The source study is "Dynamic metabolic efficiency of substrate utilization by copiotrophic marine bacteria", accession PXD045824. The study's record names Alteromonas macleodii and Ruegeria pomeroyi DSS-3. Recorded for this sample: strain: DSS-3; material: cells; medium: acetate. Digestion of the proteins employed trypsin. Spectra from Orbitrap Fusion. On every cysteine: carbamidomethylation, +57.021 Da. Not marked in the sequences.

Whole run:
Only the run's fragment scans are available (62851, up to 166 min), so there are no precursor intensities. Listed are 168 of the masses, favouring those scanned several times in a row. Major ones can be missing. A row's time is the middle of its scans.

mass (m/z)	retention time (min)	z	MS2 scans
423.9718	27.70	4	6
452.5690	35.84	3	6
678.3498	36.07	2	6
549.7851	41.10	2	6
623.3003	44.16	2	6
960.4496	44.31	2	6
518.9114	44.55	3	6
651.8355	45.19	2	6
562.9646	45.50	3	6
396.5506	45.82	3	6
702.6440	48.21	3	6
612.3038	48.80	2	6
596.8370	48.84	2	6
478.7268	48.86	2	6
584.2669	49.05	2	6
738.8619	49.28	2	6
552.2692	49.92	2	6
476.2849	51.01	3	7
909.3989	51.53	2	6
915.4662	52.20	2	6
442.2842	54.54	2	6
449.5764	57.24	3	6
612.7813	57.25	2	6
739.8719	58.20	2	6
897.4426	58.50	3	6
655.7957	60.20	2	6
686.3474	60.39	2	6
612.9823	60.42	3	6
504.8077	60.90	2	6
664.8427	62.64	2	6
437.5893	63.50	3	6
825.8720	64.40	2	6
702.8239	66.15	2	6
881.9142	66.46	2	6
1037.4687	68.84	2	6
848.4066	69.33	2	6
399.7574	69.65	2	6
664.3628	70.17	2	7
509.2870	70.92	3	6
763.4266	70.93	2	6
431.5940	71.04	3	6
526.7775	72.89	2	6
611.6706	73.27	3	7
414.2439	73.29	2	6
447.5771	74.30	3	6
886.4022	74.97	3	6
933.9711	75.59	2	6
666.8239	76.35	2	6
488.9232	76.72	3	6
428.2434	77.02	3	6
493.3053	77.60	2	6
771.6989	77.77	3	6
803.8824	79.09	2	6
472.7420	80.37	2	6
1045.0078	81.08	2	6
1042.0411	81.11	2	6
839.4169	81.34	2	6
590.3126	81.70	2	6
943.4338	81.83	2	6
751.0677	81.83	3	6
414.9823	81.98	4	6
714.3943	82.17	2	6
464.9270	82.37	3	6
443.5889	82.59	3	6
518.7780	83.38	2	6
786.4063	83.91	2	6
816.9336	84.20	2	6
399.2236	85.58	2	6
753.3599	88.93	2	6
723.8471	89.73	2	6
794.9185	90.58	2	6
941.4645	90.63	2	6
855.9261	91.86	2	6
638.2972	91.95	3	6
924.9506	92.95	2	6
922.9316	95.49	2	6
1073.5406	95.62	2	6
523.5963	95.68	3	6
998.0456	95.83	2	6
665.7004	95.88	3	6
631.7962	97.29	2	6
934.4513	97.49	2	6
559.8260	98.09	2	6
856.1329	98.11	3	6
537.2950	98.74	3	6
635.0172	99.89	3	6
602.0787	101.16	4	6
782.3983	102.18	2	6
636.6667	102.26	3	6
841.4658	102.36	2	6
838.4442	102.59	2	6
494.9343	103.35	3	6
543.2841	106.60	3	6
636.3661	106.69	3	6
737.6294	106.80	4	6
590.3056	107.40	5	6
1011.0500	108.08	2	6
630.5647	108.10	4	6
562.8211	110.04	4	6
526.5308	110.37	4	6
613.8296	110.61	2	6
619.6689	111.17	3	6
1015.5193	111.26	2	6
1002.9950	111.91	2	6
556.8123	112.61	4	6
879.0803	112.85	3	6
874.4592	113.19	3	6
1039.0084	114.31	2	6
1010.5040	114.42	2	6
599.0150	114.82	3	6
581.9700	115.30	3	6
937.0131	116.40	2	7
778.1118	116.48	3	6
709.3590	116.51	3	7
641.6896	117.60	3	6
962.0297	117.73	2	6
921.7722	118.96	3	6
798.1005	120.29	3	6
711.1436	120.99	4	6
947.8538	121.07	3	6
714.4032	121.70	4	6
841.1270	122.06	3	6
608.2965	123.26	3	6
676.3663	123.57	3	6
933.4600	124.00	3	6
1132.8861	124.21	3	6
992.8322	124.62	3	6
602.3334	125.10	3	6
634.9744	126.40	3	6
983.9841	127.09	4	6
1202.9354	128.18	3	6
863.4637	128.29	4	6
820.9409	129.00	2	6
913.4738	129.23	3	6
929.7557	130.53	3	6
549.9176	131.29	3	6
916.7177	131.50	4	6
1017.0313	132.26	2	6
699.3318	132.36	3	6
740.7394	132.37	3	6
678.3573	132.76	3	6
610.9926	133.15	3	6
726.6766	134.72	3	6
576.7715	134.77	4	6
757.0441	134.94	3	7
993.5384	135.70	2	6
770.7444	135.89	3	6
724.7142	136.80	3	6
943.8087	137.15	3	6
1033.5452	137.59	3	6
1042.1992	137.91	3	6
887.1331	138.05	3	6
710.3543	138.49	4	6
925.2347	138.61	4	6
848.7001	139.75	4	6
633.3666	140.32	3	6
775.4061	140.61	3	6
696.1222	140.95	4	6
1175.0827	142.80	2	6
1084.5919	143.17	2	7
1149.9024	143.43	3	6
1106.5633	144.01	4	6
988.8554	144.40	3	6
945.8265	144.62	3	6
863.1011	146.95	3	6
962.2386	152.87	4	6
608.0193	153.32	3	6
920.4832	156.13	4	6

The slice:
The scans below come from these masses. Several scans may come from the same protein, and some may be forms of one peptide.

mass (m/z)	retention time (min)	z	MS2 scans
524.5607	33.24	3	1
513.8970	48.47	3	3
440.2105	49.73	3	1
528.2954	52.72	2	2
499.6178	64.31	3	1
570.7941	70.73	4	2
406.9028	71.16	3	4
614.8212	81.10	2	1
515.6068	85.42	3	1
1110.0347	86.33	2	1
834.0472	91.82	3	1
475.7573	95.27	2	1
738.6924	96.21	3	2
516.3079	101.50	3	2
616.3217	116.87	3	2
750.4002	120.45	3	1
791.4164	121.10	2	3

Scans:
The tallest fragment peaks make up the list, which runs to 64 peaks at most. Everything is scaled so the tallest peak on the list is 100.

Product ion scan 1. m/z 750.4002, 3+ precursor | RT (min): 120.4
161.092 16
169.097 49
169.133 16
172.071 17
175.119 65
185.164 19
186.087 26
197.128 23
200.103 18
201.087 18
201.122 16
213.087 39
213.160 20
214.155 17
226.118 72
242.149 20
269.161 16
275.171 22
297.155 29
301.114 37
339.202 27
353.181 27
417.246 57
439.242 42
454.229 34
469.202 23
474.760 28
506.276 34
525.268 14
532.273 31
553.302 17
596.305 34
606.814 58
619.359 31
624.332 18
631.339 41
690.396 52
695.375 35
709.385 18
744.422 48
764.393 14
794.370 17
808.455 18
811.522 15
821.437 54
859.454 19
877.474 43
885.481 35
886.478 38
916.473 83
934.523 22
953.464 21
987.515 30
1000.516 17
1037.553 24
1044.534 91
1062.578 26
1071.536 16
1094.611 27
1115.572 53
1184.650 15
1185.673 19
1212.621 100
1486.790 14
Identified fragments:
- 175.12: y1+ +R
- 417.25: y3+ +LE
- 532.27: y4+ +D
- 631.34: y5+ +V
- 744.42: y6+ +I
- 859.45: y7+ +D
- 916.47: y8+ +G
- 987.52: y9+ +A
- 1044.53: y10+ +G
- 1115.57: y11+ +A
- 1212.62: y12+ +P
- 606.81: y12++
- 197.13: b2+ +VP
- 553.30: b5+ +DLQ
- 624.33: b6+ +A
- 695.38: b7+ +A
- 808.46: b8+ +L
- 1037.55: b11+ +SAA
- 877.47: b9-H2O+
- 169.13: a2+
- 169.10: internal-AP
- 185.16: internal-IV-CO
- 186.09: internal-GAG
- 200.10: internal-QA
- 201.12: internal-LS
- 213.09: internal-PD
- 213.16: internal-IV
- 214.16: internal-LQ-CO
- 226.12: internal-PAG
- 242.15: internal-LQ
- 297.16: internal-APAG
- 301.11: internal-GAGD
- 454.23: internal-PDLQ
- 469.20: internal-PAGAGD
- 525.27: internal-PDLQA
- 596.31: internal-PDLQAA
Suggested sequence: VPDLQAALSAAPAGAGDIVDLER (very strong, 99%)

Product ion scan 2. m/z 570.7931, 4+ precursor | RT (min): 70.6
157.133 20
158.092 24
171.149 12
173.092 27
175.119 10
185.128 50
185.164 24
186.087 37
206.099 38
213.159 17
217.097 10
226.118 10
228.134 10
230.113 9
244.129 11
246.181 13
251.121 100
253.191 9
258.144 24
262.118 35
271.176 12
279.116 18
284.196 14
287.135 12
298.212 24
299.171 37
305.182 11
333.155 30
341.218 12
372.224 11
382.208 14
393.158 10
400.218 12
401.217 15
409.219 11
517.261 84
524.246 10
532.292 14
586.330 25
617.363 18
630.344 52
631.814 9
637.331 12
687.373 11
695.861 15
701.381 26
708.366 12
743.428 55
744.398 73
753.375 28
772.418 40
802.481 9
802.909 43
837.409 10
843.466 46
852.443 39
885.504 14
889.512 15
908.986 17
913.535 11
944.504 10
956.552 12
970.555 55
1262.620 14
Identified fragments:
- 246.18: y2+ +VK
- 617.36: y6+
- 802.48: y8+ +GK
- 889.51: y9+ +S
- 695.86: y13++
- 753.38: y14++ +D
- 802.91: y15++ +V
- 852.44: y16++ +V
- 908.99: y17++ +L
- 944.50: y18++ +A
- 279.12: b2+ +MF
- 393.16: b3+ +N
- 1262.62: b11+
- 631.81: b11++
- 251.12: a2+
- 284.20: internal-ALV
- 299.17: internal-NAL
- 333.16: internal-FNA
Suggested sequence: MFNALVVDKDEESGKTQAAVK (very strong, 99%)

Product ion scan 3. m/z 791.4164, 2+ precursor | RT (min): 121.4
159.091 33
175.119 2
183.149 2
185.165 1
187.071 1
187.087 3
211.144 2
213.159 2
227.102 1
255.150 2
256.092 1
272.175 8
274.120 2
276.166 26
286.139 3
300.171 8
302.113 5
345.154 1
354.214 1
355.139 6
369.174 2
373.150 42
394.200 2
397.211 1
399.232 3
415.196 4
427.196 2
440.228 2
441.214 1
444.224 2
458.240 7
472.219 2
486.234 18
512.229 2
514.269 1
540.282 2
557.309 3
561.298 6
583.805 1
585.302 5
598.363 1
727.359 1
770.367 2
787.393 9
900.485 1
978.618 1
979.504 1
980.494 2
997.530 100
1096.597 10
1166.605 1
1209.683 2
Identified fragments:
- 175.12: y1+ +R
- 276.17: y2+ +T
- 561.30: y5+ +GLD
- 787.39: y7+ +PE
- 394.20: y7++
- 900.49: y8+ +L
- 997.53: y9+ +P
- 1096.60: y10+ +V
- 1209.68: y11+ +L
- 187.07: b2+ +AD
- 373.15: b3+ +W
- 486.23: b4+ +L
- 585.30: b5+ +V
- 770.37: y7-NH3+
- 980.49: y9-NH3+
- 355.14: b3-H2O+
- 345.15: a3+
- 458.24: a4+
- 557.31: a5+
- 183.15: internal-PL-CO
- 185.17: internal-LV-CO
- 211.14: internal-PL
- 213.16: internal-LV
- 227.10: internal-PE
- 272.18: internal-WL-CO
- 274.12: internal-DW-CO
- 286.14: internal-GLD
- 300.17: internal-WL
- 302.11: internal-DW
- 415.20: internal-DWL
- 514.27: internal-DWLV
- 159.09: Imm-W
Suggested sequence: ADWLVPLPEGLDTR (very strong, 99%)

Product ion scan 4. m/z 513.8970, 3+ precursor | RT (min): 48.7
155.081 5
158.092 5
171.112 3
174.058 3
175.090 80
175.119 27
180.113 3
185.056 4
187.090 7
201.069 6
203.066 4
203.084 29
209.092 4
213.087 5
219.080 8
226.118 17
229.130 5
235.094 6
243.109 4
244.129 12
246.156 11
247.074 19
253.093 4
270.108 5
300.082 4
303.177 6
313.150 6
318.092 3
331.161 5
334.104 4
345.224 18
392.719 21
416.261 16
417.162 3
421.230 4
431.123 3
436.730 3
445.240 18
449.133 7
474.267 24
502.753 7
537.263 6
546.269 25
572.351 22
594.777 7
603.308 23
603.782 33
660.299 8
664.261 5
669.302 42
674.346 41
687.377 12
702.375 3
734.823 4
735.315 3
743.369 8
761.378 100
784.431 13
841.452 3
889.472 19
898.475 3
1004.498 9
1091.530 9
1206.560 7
Identified fragments:
- 175.12: y1+ +R
- 246.16: y2+ +A
- 345.22: y3+ +V
- 474.27: y4+ +E
- 603.31: y5+ +E
- 674.35: y6+ +A
- 761.38: y7+ +S
- 889.47: y8+ +K
- 445.24: y8++
- 1004.50: y9+ +D
- 502.75: y9++
- 1091.53: y10+ +S
- 546.27: y10++
- 1206.56: y11+ +D
- 603.78: y11++
- 669.30: y12++ +M
- 734.82: y13++ +M
- 203.08: b2+ +AM
- 158.09: y1-NH3+
- 229.13: y2-NH3+
- 743.37: y7-H2O+
- 436.73: y8-NH3++
- 537.26: y10-H2O++
- 594.78: y11-H2O++
- 660.30: y12-H2O++
- 175.09: a2+
- 171.11: internal-VA
- 185.06: internal-DS-H2O
- 203.07: internal-DS
- 219.08: internal-MD-CO
- 244.13: internal-DK
- 247.07: internal-MD
- 300.08: internal-DSD-H2O
- 313.15: internal-SDK-H2O
- 318.09: internal-DSD
- 331.16: internal-SDK
- 334.10: internal-MDS
- 417.16: internal-SAEE
- 449.13: internal-MDSD
Suggested sequence: AMMDSDKSAEEVAR (very strong, 99%)

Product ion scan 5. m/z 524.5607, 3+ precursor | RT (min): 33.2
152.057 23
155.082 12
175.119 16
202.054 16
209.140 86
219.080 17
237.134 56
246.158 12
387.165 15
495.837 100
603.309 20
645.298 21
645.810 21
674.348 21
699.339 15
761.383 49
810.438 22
Compared with scan 4, this peptide measures about 31.99 Da heavier. Shared peaks include scan 4's y1+, y2+, y5+, y6+ and y7+.
Identified fragments:
- 175.12: y1+ +R
- 246.16: y2+ +A
- 603.31: y5+ +EEV
- 674.35: y6+ +A
- 761.38: y7+ +S
- 219.08: b2+ +AM[Oxidation]
- 155.08: b2-CH4SO+
Suggested sequence: AM[Oxidation]M[Oxidation]DSDKSAEEVAR (strong, 90%)

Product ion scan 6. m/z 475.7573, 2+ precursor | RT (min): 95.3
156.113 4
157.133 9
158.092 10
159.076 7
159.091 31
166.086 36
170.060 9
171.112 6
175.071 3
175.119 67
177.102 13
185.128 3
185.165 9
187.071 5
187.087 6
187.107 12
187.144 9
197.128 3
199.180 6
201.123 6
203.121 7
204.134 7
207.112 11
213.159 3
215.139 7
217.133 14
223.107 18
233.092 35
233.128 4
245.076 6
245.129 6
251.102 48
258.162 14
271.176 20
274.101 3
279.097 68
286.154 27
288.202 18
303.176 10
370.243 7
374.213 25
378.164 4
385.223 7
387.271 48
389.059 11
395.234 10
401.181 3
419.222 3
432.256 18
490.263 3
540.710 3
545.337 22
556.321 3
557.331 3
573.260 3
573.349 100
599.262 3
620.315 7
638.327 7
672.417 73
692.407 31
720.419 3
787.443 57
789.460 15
Identified fragments:
- 175.12: y1+ +R
- 288.20: y2+ +I
- 387.27: y3+ +V
- 573.35: y4+ +W
- 672.42: y5+ +V
- 787.44: y6+ +D
- 279.10: b2+ +YD
- 378.16: b3+ +V
- 158.09: y1-NH3+
- 271.18: y2-NH3+
- 370.24: y3-NH3+
- 556.32: y4-NH3+
- 385.22: y6-H2O++
- 251.10: a2+
- 185.17: internal-VI-CO
- 213.16: internal-VI
- 286.15: internal-VW
- 401.18: internal-DVW
- 159.09: Imm-W
Suggested sequence: YDVWVIR (very strong, 99%)

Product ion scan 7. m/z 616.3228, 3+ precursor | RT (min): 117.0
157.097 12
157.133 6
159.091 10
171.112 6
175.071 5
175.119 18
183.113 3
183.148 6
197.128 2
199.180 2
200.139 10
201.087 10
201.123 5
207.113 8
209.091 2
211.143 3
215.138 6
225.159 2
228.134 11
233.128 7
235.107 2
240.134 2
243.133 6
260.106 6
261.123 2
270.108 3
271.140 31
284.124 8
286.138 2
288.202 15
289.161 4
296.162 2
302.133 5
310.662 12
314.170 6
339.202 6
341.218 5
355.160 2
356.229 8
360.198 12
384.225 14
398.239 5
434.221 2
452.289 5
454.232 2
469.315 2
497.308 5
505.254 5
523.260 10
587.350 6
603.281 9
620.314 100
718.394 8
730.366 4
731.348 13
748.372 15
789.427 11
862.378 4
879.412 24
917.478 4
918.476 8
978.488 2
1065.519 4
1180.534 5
Identified fragments:
- 175.12: y1+ +R
- 289.16: y2+ +N
- 360.20: y3+ +A
- 523.26: y4+ +Y
- 620.31: y5+ +P
- 310.66: y5++
- 748.37: y6+ +Q
- 879.41: y7+ +M
- 978.49: y8+ +V
- 1065.52: y9+ +S
- 1180.53: y10+ +D
- 157.10: b2+ +GV
- 271.14: b3+ +N
- 384.23: b4+ +L
- 497.31: b5+ +L
- 505.25: y4-H2O+
- 731.35: y6-NH3+
- 356.23: a4+
- 469.32: a5+
- 171.11: internal-LG
- 200.14: internal-NL-CO
- 207.11: internal-YA-CO
- 228.13: internal-NL
- 233.13: internal-PY-CO
- 235.11: internal-YA
- 260.11: internal-MQ
- 261.12: internal-PY
- 284.12: internal-DSV-H2O
- 286.14: internal-GID
- 302.13: internal-DSV
- 341.22: internal-NLL
- 398.24: internal-NLLG
Suggested sequence: GVNLLGIDSVMQPYANR (very strong, 99%)

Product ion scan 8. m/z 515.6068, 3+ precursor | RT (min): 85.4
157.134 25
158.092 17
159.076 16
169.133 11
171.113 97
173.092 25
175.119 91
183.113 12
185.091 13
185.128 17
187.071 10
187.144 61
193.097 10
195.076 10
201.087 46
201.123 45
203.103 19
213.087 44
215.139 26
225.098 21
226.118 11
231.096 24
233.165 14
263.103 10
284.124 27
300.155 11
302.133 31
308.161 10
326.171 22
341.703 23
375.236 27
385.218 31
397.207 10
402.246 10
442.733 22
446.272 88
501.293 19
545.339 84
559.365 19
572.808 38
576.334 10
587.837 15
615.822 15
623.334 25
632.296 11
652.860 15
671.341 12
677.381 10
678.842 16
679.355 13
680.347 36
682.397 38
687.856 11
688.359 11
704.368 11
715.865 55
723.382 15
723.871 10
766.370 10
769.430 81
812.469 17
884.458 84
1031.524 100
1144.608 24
Identified fragments:
- 175.12: y1+ +R
- 375.24: y3+ +SL
- 446.27: y4+ +A
- 545.34: y5+ +V
- 682.40: y6+ +H
- 341.70: y6++
- 769.43: y7+ +S
- 385.22: y7++
- 884.46: y8+ +D
- 442.73: y8++
- 1031.52: y9+ +F
- 1144.61: y10+ +L
- 572.81: y10++
- 623.33: y11++ +T
- 687.86: y12++ +E
- 171.11: b2+ +VA
- 300.16: b3+ +E
- 158.09: y1-NH3+
- 678.84: y12-H2O++
- 159.08: internal-AS
- 173.09: internal-AE-CO
- 183.11: internal-SL-H2O
- 187.14: internal-TL-CO
- 201.09: internal-AE
- 201.12: internal-SL
- 203.10: internal-ET-CO
- 213.09: internal-ET-H2O
- 215.14: internal-TL
- 225.10: internal-SH
- 231.10: internal-ET
- 263.10: internal-FD
- 284.12: internal-AET-H2O
- 302.13: internal-AET
- 688.36: y12++ M+1
Suggested sequence: VAETLFDSHVASLR (very strong, 99%)

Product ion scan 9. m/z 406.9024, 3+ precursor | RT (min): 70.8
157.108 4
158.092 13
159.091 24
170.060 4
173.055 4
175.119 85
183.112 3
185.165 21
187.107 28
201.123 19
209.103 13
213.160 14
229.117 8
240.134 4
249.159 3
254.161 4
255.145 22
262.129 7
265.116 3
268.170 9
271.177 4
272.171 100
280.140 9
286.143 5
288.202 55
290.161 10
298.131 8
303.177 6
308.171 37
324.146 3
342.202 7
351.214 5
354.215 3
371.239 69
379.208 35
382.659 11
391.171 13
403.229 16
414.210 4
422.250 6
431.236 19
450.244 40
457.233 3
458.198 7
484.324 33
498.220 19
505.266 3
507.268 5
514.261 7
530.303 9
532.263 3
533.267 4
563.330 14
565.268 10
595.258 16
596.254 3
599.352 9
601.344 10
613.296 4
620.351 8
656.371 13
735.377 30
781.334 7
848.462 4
Identified fragments:
- 175.12: y1+ +R
- 272.17: y2+ +P
- 371.24: y3+ +V
- 484.32: y4+ +I
- 599.35: y5+ +D
- 656.37: y6+ +G
- 308.17: b3+ +AVH
- 379.21: b4+ +A
- 450.24: b5+ +A
- 563.33: b6+ +L
- 620.35: b7+ +G
- 735.38: b8+ +D
- 848.46: b9+ +I
- 157.11: y1-H2O+
- 158.09: y1-NH3+
- 254.16: y2-H2O+
- 255.15: y2-NH3+
- 354.22: y3-NH3+
- 290.16: b3-H2O+
- 351.21: a4+
- 422.25: a5+
- 173.06: internal-GD
- 185.17: internal-IV-CO
- 201.12: internal-DI-CO
- 209.10: internal-HA
- 213.16: internal-IV
- 229.12: internal-DI
- 280.14: internal-HAA
Suggested sequence: AVHAALGDIVPR (very strong, 99%)

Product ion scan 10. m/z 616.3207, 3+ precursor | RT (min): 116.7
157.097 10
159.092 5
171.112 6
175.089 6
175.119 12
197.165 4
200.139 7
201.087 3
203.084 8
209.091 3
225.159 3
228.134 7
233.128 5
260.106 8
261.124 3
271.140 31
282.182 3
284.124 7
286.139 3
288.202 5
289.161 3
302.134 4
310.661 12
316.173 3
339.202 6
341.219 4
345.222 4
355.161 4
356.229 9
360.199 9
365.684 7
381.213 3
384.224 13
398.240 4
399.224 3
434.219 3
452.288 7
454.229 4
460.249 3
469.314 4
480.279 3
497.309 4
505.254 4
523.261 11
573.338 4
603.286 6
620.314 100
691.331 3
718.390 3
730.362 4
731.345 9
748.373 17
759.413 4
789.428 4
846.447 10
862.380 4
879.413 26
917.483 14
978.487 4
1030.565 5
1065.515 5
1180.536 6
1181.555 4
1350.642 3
Same precursor as scan 7 and at about the same time. The peaks in common include scan 7's y4+, y5+, y5++, y6+, y7+, y8+, y9+ and y10+.
Identified fragments:
- 175.12: y1+ +R
- 289.16: y2+ +N
- 360.20: y3+ +A
- 523.26: y4+ +Y
- 620.31: y5+ +P
- 310.66: y5++
- 748.37: y6+ +Q
- 879.41: y7+ +M
- 978.49: y8+ +V
- 1065.52: y9+ +S
- 1180.54: y10+ +D
- 1350.64: y12+ +GI
- 157.10: b2+ +GV
- 271.14: b3+ +N
- 384.22: b4+ +L
- 497.31: b5+ +L
- 505.25: y4-H2O+
- 603.29: y5-NH3+
- 731.35: y6-NH3+
- 862.38: y7-NH3+
- 480.28: b5-NH3+
- 356.23: a4+
- 469.31: a5+
- 171.11: internal-LG
- 200.14: internal-NL-CO
- 228.13: internal-NL
- 233.13: internal-PY-CO
- 260.11: internal-MQ
- 261.12: internal-PY
- 284.12: internal-DSV-H2O
- 286.14: internal-GID
- 302.13: internal-DSV
- 341.22: internal-NLL
- 398.24: internal-NLLG
- 399.22: internal-LGID
Suggested sequence: GVNLLGIDSVMQPYANR (very strong, 99%)
Probable second peptide in the scan: AMIASWLDAVR, charge 2, m/z 616.83; its peaks: b2+ 203.08, y3+ 345.22, y4+ 460.25, y5+ 573.34, y6+ 759.41, y7+ 846.45, y8+ 917.48, y9+ 1030.57

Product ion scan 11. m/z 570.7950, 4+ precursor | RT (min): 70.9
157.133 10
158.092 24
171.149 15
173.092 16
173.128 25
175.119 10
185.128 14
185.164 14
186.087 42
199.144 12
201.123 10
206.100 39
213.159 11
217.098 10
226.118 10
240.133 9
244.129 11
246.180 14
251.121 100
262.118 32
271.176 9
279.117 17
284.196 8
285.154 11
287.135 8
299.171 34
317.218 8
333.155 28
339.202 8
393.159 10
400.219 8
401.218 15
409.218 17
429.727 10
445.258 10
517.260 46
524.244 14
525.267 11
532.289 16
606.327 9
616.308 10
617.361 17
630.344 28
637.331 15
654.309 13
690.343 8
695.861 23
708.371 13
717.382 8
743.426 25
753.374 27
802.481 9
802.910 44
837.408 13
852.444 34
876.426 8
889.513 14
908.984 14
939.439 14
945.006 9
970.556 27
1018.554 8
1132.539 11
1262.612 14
The same precursor as scan 2 and at about the same time. The peaks in common include that scan's y6+, y8+, y9+, y13++, y14++, y15++, y16++ and y17++.
Identified fragments:
- 246.18: y2+ +VK
- 317.22: y3+ +A
- 617.36: y6+ +TQA
- 802.48: y8+ +GK
- 889.51: y9+ +S
- 445.26: y9++
- 695.86: y13++
- 753.37: y14++ +D
- 802.91: y15++ +V
- 852.44: y16++ +V
- 908.98: y17++ +L
- 606.33: y17+++
- 279.12: b2+ +MF
- 393.16: b3+ +N
- 1262.61: b11+
- 251.12: a2+
- 284.20: internal-ALV
- 299.17: internal-NAL
- 333.16: internal-FNA
Suggested sequence: MFNALVVDKDEESGKTQAAVK (very strong, 99%)

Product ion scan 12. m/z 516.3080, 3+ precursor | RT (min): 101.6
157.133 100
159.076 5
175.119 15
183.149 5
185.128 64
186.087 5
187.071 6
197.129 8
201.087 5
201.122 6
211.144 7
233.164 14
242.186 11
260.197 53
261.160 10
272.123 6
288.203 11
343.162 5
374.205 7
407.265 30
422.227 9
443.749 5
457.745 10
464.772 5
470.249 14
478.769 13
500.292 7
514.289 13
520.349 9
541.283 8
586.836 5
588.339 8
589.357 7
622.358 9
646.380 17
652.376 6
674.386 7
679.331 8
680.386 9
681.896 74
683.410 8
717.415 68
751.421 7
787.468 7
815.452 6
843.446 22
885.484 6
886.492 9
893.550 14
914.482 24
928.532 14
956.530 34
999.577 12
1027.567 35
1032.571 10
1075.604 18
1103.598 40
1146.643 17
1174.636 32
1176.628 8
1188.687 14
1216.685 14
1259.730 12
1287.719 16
Identified fragments:
- 260.20: y2+ +LK
- 407.27: y3+ +F
- 520.35: y4+ +L
- 683.41: y5+ +Y
- 893.55: y7+ +PL
- 589.36: y9++ +QR
- 646.38: y10++ +N
- 681.90: y11++ +A
- 717.42: y12++ +A
- 185.13: b2+ +LA
- 751.42: b7+
- 1027.57: b9+ +LY
- 514.29: b9++
- 1287.72: b11+ +LF
- 242.19: y2-H2O+
- 157.13: a2+
- 999.58: a9+
- 1259.73: a11+
- 183.15: internal-PL-CO
- 186.09: internal-AN
- 211.14: internal-PL
- 233.16: internal-LF-CO
- 261.16: internal-LF
- 374.21: internal-PLY
- 470.25: internal-ANQR
Suggested sequence: LAANQRPLYLFLK (very strong, 99%)

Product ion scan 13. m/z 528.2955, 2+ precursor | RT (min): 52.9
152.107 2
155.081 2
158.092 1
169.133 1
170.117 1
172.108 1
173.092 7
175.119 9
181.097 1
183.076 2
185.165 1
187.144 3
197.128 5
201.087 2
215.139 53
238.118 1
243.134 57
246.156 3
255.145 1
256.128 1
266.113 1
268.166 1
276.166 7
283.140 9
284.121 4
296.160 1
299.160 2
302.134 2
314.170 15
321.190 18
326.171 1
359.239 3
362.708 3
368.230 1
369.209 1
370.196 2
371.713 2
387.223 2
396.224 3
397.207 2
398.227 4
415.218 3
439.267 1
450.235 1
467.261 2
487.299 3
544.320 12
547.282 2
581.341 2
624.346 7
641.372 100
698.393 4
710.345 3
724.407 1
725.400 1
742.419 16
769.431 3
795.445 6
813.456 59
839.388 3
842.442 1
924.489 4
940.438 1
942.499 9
Identified fragments:
- 175.12: y1+ +R
- 246.16: y2+ +A
- 359.24: y3+ +L
- 487.30: y4+ +Q
- 544.32: y5+ +G
- 641.37: y6+ +P
- 321.19: y6++
- 742.42: y7+ +T
- 371.71: y7++
- 813.46: y8+ +A
- 942.50: y9+ +E
- 243.13: b2+ +LE
- 314.17: b3+ +A
- 415.22: b4+ +T
- 158.09: y1-NH3+
- 624.35: y6-NH3+
- 724.41: y7-H2O+
- 362.71: y7-H2O++
- 795.45: y8-H2O+
- 398.23: y8-H2O++
- 924.49: y9-H2O+
- 296.16: b3-H2O+
- 397.21: b4-H2O+
- 215.14: a2+
- 387.22: a4+
- 155.08: internal-PG
- 173.09: internal-AT
- 183.08: internal-EA-H2O
- 201.09: internal-EA
- 238.12: internal-TPG-H2O
- 256.13: internal-TPG
- 283.14: internal-PGQ
- 284.12: internal-EAT-H2O
- 302.13: internal-EAT
- 396.22: internal-PGQL
- 467.26: internal-PGQLA
Suggested sequence: LEATPGQLAR (very strong, 99%)

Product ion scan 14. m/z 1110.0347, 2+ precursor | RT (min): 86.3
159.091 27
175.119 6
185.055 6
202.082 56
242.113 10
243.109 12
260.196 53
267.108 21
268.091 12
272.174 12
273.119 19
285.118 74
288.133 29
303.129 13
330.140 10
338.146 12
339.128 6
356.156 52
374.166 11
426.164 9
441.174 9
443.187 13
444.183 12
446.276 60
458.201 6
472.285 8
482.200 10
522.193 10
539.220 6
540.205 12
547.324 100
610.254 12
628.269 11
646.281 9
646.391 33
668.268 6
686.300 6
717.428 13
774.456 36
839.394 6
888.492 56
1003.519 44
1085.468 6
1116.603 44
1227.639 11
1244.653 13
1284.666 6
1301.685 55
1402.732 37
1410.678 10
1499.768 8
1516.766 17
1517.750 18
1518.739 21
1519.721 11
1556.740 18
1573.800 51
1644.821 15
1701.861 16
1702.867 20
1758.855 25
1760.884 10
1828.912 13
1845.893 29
Identified fragments:
- 260.20: y2+ +IK
- 446.28: y3+ +W
- 547.32: y4+ +T
- 646.39: y5+ +V
- 717.43: y6+ +A
- 774.46: y7+ +G
- 888.49: y8+ +N
- 1003.52: y9+ +D
- 1116.60: y10+ +L
- 1244.65: y11+ +Q
- 1301.69: y12+ +G
- 1402.73: y13+ +T
- 1516.77: y14+ +N
- 1573.80: y15+ +G
- 1644.82: y16+ +A
- 1701.86: y17+ +G
- 1845.89: y19+ +SG
- 202.08: b2+ +NS
- 303.13: b3+ +T
- 374.17: b4+ +A
- 646.28: b8+
- 1227.64: y11-NH3+
- 1284.67: y12-NH3+
- 185.06: b2-NH3+
- 285.12: b3-H2O+
- 356.16: b4-H2O+
- 443.19: b5-H2O+
- 628.27: b8-H2O+
- 1085.47: b13-H2O+
- 243.11: internal-AGN
- 273.12: internal-GNT
- 288.13: internal-TW
- 330.14: internal-GNTG
- 159.09: Imm-W
- 1702.87: y17+ M+1
Suggested sequence: NSTASGGAGNTGQLDNGAVTWIK (very strong, 99%)

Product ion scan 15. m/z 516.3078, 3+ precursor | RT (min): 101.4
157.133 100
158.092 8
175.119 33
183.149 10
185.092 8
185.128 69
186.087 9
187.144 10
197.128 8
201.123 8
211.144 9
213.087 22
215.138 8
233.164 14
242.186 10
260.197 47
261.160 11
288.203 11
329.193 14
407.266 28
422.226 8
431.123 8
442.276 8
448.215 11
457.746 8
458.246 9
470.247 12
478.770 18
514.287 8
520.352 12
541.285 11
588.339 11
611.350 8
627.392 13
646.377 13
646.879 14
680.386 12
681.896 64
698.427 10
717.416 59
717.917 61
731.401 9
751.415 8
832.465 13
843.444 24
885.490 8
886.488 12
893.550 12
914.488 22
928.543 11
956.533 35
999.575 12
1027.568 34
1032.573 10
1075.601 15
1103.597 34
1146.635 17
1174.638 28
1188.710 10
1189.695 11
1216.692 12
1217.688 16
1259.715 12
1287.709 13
Same precursor as scan 12 and at about the same time. Recurring here: that scan's b11+, y2+, y3+, y4+, y7+, y10++, y11++ and y12++.
Identified fragments:
- 260.20: y2+ +LK
- 407.27: y3+ +F
- 520.35: y4+ +L
- 893.55: y7+ +PLY
- 646.38: y10++ +NQR
- 681.90: y11++ +A
- 717.42: y12++ +A
- 185.13: b2+ +LA
- 751.42: b7+
- 1027.57: b9+ +LY
- 514.29: b9++
- 1287.71: b11+ +LF
- 242.19: y2-H2O+
- 157.13: a2+
- 999.58: a9+
- 470.25: internal-ANQR
- 646.88: y10++ M+1
- 717.92: y12++ M+1
Suggested sequence: LAANQRPLYLFLK (strong, 95%)

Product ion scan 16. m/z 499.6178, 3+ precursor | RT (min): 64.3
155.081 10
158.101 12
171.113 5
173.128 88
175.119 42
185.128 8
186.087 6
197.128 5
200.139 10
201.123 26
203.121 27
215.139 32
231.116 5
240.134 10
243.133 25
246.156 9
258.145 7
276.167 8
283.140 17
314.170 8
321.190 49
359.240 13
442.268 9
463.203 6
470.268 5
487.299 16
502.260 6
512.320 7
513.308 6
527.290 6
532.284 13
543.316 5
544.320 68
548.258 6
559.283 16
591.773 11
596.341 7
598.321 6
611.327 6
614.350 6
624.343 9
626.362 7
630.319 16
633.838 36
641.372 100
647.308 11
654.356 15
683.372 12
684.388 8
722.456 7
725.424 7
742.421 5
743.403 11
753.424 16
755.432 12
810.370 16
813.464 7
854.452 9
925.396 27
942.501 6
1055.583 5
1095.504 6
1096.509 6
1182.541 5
Relative to scan 13, the neutral mass is about 441.26 Da heavier. Recurring here: scan 13's y3+, y4+, y5+, y6+, y6++, y7+, y8+ and y9+.
Identified fragments:
- 175.12: y1+ +R
- 246.16: y2+ +A
- 359.24: y3+ +L
- 487.30: y4+ +Q
- 544.32: y5+ +G
- 641.37: y6+ +P
- 321.19: y6++
- 742.42: y7+ +T
- 813.46: y8+ +A
- 942.50: y9+ +E
- 1055.58: y10+ +L
- 243.13: b2+ +LE
- 314.17: b3+ +A
- 442.27: b4+ +K
- 684.39: b6+ +LE
- 755.43: b7+ +A
- 470.27: y4-NH3+
- 527.29: y5-NH3+
- 624.34: y6-NH3+
- 683.37: y13-H2O++
- 215.14: a2+
- 155.08: internal-PG
- 185.13: internal-LA
- 186.09: internal-GQ
- 200.14: internal-AK
- 283.14: internal-PGQ
Suggested sequence: LEAKLEATPGQLAR (very strong, 99%)
Probable second peptide in the scan: TVLSGIDYDNKDR, charge 3, m/z 499.25; its peaks: b2+ 201.12, y4+ 532.28, y5+ 647.31, y6+ 810.37, y7+ 925.40, y9+ 1095.50, y10+ 1182.54

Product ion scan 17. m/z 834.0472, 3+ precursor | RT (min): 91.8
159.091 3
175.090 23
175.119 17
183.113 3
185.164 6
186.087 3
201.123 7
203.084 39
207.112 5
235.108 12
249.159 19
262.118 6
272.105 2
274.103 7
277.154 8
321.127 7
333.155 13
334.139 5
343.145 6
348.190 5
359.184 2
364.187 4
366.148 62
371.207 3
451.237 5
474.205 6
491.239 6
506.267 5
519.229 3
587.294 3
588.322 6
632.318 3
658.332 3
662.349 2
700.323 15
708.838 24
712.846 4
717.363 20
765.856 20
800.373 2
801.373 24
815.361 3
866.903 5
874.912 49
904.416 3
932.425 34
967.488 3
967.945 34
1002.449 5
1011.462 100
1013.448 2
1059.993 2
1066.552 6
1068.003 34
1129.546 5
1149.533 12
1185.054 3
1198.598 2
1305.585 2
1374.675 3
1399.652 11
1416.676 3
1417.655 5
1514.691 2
Identified fragments:
- 175.12: y1+ +R
- 588.32: y5+
- 717.36: y6+ +E
- 359.18: y6++
- 1416.68: y13+
- 708.84: y13++
- 765.86: y14++ +N
- 801.37: y15++ +A
- 874.91: y16++ +F
- 932.43: y17++ +D
- 967.95: y18++ +A
- 1011.46: y19++ +S
- 1068.00: y20++ +L
- 1149.53: y21++ +Y
- 1185.05: y22++ +A
- 203.08: b2+ +MA
- 366.15: b3+ +Y
- 815.36: y7-NH3+
- 1399.65: y13-NH3+
- 1002.45: y19-H2O++
- 175.09: a2+
- 183.11: internal-LS-H2O
- 186.09: internal-AN
- 201.12: internal-LS
- 207.11: internal-AY-CO
- 235.11: internal-AY
- 249.16: internal-YL-CO
- 274.10: internal-SAD
- 277.15: internal-YL
- 333.16: internal-FAN
- 334.14: internal-ADF
- 348.19: internal-AYL
- 364.19: internal-YLS
Suggested sequence: MAYLSADFANPTGETVDEAGRER (very strong, 99%)

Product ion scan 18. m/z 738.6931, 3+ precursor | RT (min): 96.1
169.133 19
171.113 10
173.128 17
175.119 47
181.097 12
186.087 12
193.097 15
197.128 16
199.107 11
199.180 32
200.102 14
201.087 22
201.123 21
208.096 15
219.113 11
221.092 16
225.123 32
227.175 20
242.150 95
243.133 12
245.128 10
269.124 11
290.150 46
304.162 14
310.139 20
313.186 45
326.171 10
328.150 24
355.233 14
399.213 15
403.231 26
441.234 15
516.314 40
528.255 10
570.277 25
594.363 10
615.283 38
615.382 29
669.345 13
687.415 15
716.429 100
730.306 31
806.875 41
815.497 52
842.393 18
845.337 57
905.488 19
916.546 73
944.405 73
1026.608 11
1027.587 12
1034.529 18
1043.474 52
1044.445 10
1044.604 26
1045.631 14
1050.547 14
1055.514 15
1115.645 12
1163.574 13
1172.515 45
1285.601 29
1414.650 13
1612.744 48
Identified fragments:
- 175.12: y1+ +R
- 399.21: y3+ +SH
- 528.26: y4+ +E
- 615.28: y5+ +S
- 730.31: y6+ +D
- 845.34: y7+ +D
- 944.41: y8+ +V
- 1043.47: y9+ +V
- 1172.52: y10+ +E
- 1285.60: y11+ +L
- 1414.65: y12+ +E
- 1612.74: y14+ +PT
- 806.88: y14++
- 842.39: y15++ +A
- 242.15: b2+ +LQ
- 313.19: b3+ +A
- 225.12: b2-NH3+
- 171.11: internal-PT-CO
- 181.10: internal-PT-H2O
- 199.11: internal-PT
- 200.10: internal-QA
- 219.11: internal-AF
- 243.13: internal-EL
- 290.15: internal-AAF
- 310.14: internal-PTE-H2O
- 328.15: internal-PTE
- 441.23: internal-PTEL
- 570.28: internal-PTELE
- 669.35: internal-PTELEV
Suggested sequence: LQAAFAPTELEVVDDSESHR (very strong, 99%)
Probable second peptide in the scan: ILQGTVTSDANAQTVTVLVER, charge 3, m/z 739.07; its peaks: b2+ 227.18, y2+ 304.16, b3+ 355.23, y3+ 403.23, y4+ 516.31, y5+ 615.38, y6+ 716.43, y7+ 815.50, y8+ 916.55, y9+ 1044.60, y10+ 1115.65

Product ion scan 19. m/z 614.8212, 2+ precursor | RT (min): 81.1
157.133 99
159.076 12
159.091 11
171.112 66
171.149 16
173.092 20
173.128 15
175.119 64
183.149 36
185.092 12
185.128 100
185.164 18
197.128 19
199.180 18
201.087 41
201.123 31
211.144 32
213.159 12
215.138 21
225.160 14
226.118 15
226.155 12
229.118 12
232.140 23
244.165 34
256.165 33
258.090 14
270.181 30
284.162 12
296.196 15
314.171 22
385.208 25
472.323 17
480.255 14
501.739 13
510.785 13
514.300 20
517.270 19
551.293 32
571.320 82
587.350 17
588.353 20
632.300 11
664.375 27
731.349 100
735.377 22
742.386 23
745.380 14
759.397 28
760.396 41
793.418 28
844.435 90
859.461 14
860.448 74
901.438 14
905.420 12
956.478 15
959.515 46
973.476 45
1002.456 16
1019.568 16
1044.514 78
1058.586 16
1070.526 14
Identified fragments:
- 175.12: y1+ +R
- 514.30: y4+ +PLE
- 571.32: y5+ +G
- 731.35: y6+ +C
- 844.44: y7+ +L
- 973.48: y8+ +E
- 1044.51: y9+ +A
- 185.13: b2+ +AL
- 256.17: b3+ +A
- 385.21: b4+ +E
- 157.13: a2+
- 314.17: internal-LAE
Suggested sequence: ALAELCGPLER (very strong, 99%)
Probable second peptide in the scan: GTGGYELAASFR, charge 2, m/z 614.80; its peaks: b2+ 159.08, y4+ 480.26, y5+ 551.29, y6+ 664.38, y7+ 793.42, y8+ 956.48, y10+ 1070.53

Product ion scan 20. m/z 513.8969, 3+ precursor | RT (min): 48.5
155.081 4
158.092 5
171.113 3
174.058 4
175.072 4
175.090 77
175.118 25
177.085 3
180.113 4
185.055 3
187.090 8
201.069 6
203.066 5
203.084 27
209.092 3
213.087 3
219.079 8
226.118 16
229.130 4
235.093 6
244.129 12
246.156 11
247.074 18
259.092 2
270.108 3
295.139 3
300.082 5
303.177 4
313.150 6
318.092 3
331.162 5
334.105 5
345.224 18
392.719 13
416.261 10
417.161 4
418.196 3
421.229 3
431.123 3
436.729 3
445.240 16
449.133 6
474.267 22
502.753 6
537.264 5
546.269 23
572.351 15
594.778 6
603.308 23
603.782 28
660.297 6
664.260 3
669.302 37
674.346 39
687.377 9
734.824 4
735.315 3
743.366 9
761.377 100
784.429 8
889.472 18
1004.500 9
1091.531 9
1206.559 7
The same precursor as scan 4 and at about the same time. The peaks in common include scan 4's y9+, y9++, y10+, y10++, y11+, y11++, y12++ and y13++.
Identified fragments:
- 175.12: y1+ +R
- 246.16: y2+ +A
- 345.22: y3+ +V
- 474.27: y4+ +E
- 603.31: y5+ +E
- 674.35: y6+ +A
- 761.38: y7+ +S
- 889.47: y8+ +K
- 445.24: y8++
- 1004.50: y9+ +D
- 502.75: y9++
- 1091.53: y10+ +S
- 546.27: y10++
- 1206.56: y11+ +D
- 603.78: y11++
- 669.30: y12++ +M
- 734.82: y13++ +M
- 203.08: b2+ +AM
- 158.09: y1-NH3+
- 229.13: y2-NH3+
- 743.37: y7-H2O+
- 436.73: y8-NH3++
- 537.26: y10-H2O++
- 594.78: y11-H2O++
- 660.30: y12-H2O++
- 175.09: a2+
- 171.11: internal-VA
- 175.07: internal-DS-CO
- 185.06: internal-DS-H2O
- 203.07: internal-DS
- 219.08: internal-MD-CO
- 244.13: internal-DK
- 247.07: internal-MD
- 259.09: internal-EE
- 300.08: internal-DSD-H2O
- 313.15: internal-SDK-H2O
- 318.09: internal-DSD
- 331.16: internal-SDK
- 334.11: internal-MDS
- 417.16: internal-SAEE
- 449.13: internal-MDSD
Suggested sequence: AMMDSDKSAEEVAR (very strong, 99%)

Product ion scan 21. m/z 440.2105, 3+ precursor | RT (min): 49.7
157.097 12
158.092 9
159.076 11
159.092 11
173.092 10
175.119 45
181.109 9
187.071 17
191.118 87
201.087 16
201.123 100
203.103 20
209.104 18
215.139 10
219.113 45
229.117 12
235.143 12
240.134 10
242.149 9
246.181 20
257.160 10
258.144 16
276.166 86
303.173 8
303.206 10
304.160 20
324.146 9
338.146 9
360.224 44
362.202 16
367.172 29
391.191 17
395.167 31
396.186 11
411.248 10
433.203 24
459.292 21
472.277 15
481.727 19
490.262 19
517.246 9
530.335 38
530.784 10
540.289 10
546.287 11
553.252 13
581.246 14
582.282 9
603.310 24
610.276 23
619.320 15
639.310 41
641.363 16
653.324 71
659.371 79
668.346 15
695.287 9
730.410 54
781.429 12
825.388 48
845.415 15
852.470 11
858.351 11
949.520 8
Identified fragments:
- 362.20: y3+ +SQK
- 582.28: y5+ +GY
- 639.31: y6+ +G
- 825.39: y7+ +W
- 481.73: y8++ +H
- 517.25: y9++ +A
- 610.28: y11++ +GE
- 157.10: b2+ +VG
- 257.16: y2-H2O+
- 173.09: y3-NH3++
- 258.14: a3+
- 159.09: Imm-W
Suggested sequence: VGEAHWGGYSQK (strong, 90%)
Probable second peptide in the scan: FAEAVGGVK, charge 2, m/z 439.24; its peaks: b2+ 219.11, y2+ 246.18, y4+ 360.22, y5+ 459.29, y7+ 659.37, y8+ 730.41

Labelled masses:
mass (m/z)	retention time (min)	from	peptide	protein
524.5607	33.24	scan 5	AM[Oxidation]M[Oxidation]DSDKSAEEVAR	hslV
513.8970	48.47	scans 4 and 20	AMMDSDKSAEEVAR	hslV
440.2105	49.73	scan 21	VGEAHWGGYSQK	acuI
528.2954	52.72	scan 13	LEATPGQLAR	hslV
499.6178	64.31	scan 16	LEAKLEATPGQLAR	hslV
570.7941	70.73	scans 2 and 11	MFNALVVDKDEESGKTQAAVK	acuI
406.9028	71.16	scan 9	AVHAALGDIVPR	BolA protein, truncation (Q5LPJ9)
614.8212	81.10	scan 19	ALAELCGPLER	Glyoxalase-like domain-containing protein (Q5LUE8)
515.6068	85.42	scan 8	VAETLFDSHVASLR	Aminotransferase, classes I and II (Q5LNH5)
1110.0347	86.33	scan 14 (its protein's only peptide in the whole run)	NSTASGGAGNTGQLDNGAVTWIK	Porin domain-containing protein (Q5LWP2) (rests on one peptide)
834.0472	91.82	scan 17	MAYLSADFANPTGETVDEAGRER	Aminotransferase, classes I and II (Q5LNH5)
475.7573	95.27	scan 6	YDVWVIR	DUF2155 domain-containing protein (Q5LUP5)
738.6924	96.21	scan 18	LQAAFAPTELEVVDDSESHR	BolA protein, truncation (Q5LPJ9)
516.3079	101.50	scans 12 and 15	LAANQRPLYLFLK	nuoL
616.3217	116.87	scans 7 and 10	GVNLLGIDSVMQPYANR	acuI
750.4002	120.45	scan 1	VPDLQAALSAAPAGAGDIVDLER	Glyoxalase-like domain-containing protein (Q5LUE8)
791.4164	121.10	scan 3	ADWLVPLPEGLDTR	acuI

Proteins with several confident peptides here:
- Scans 1 and 19: 2 peptides of Glyoxalase-like domain-containing protein (SPO1106, Q5LUE8). These scans cover residues 88-110 and 166-176 of its 200 residues.
- Scans 2, 3, 7, 10, 11 and 21: 4 peptides of Acrylyl-CoA reductase AcuI (acuI, Q5LS56). These scans cover residues 1-21, 93-104, 109-122 and 264-280 of its 330 residues.
- Scans 4, 5, 13, 16 and 20: 3 peptides of ATP-dependent protease subunit HslV (hslV, Q5LLP2). These scans cover residues 73-86 and 148-161 of its 185 residues.
- Scans 8 and 17: 2 peptides of Aminotransferase, classes I and II (SPO3230, Q5LNH5). These scans cover residues 169-191 and 289-302 of its 402 residues.
- Scans 9 and 18: 2 peptides of BolA protein, truncation (SPO2849, Q5LPJ9). These scans cover residues 11-30 and 63-74 of its 84 residues.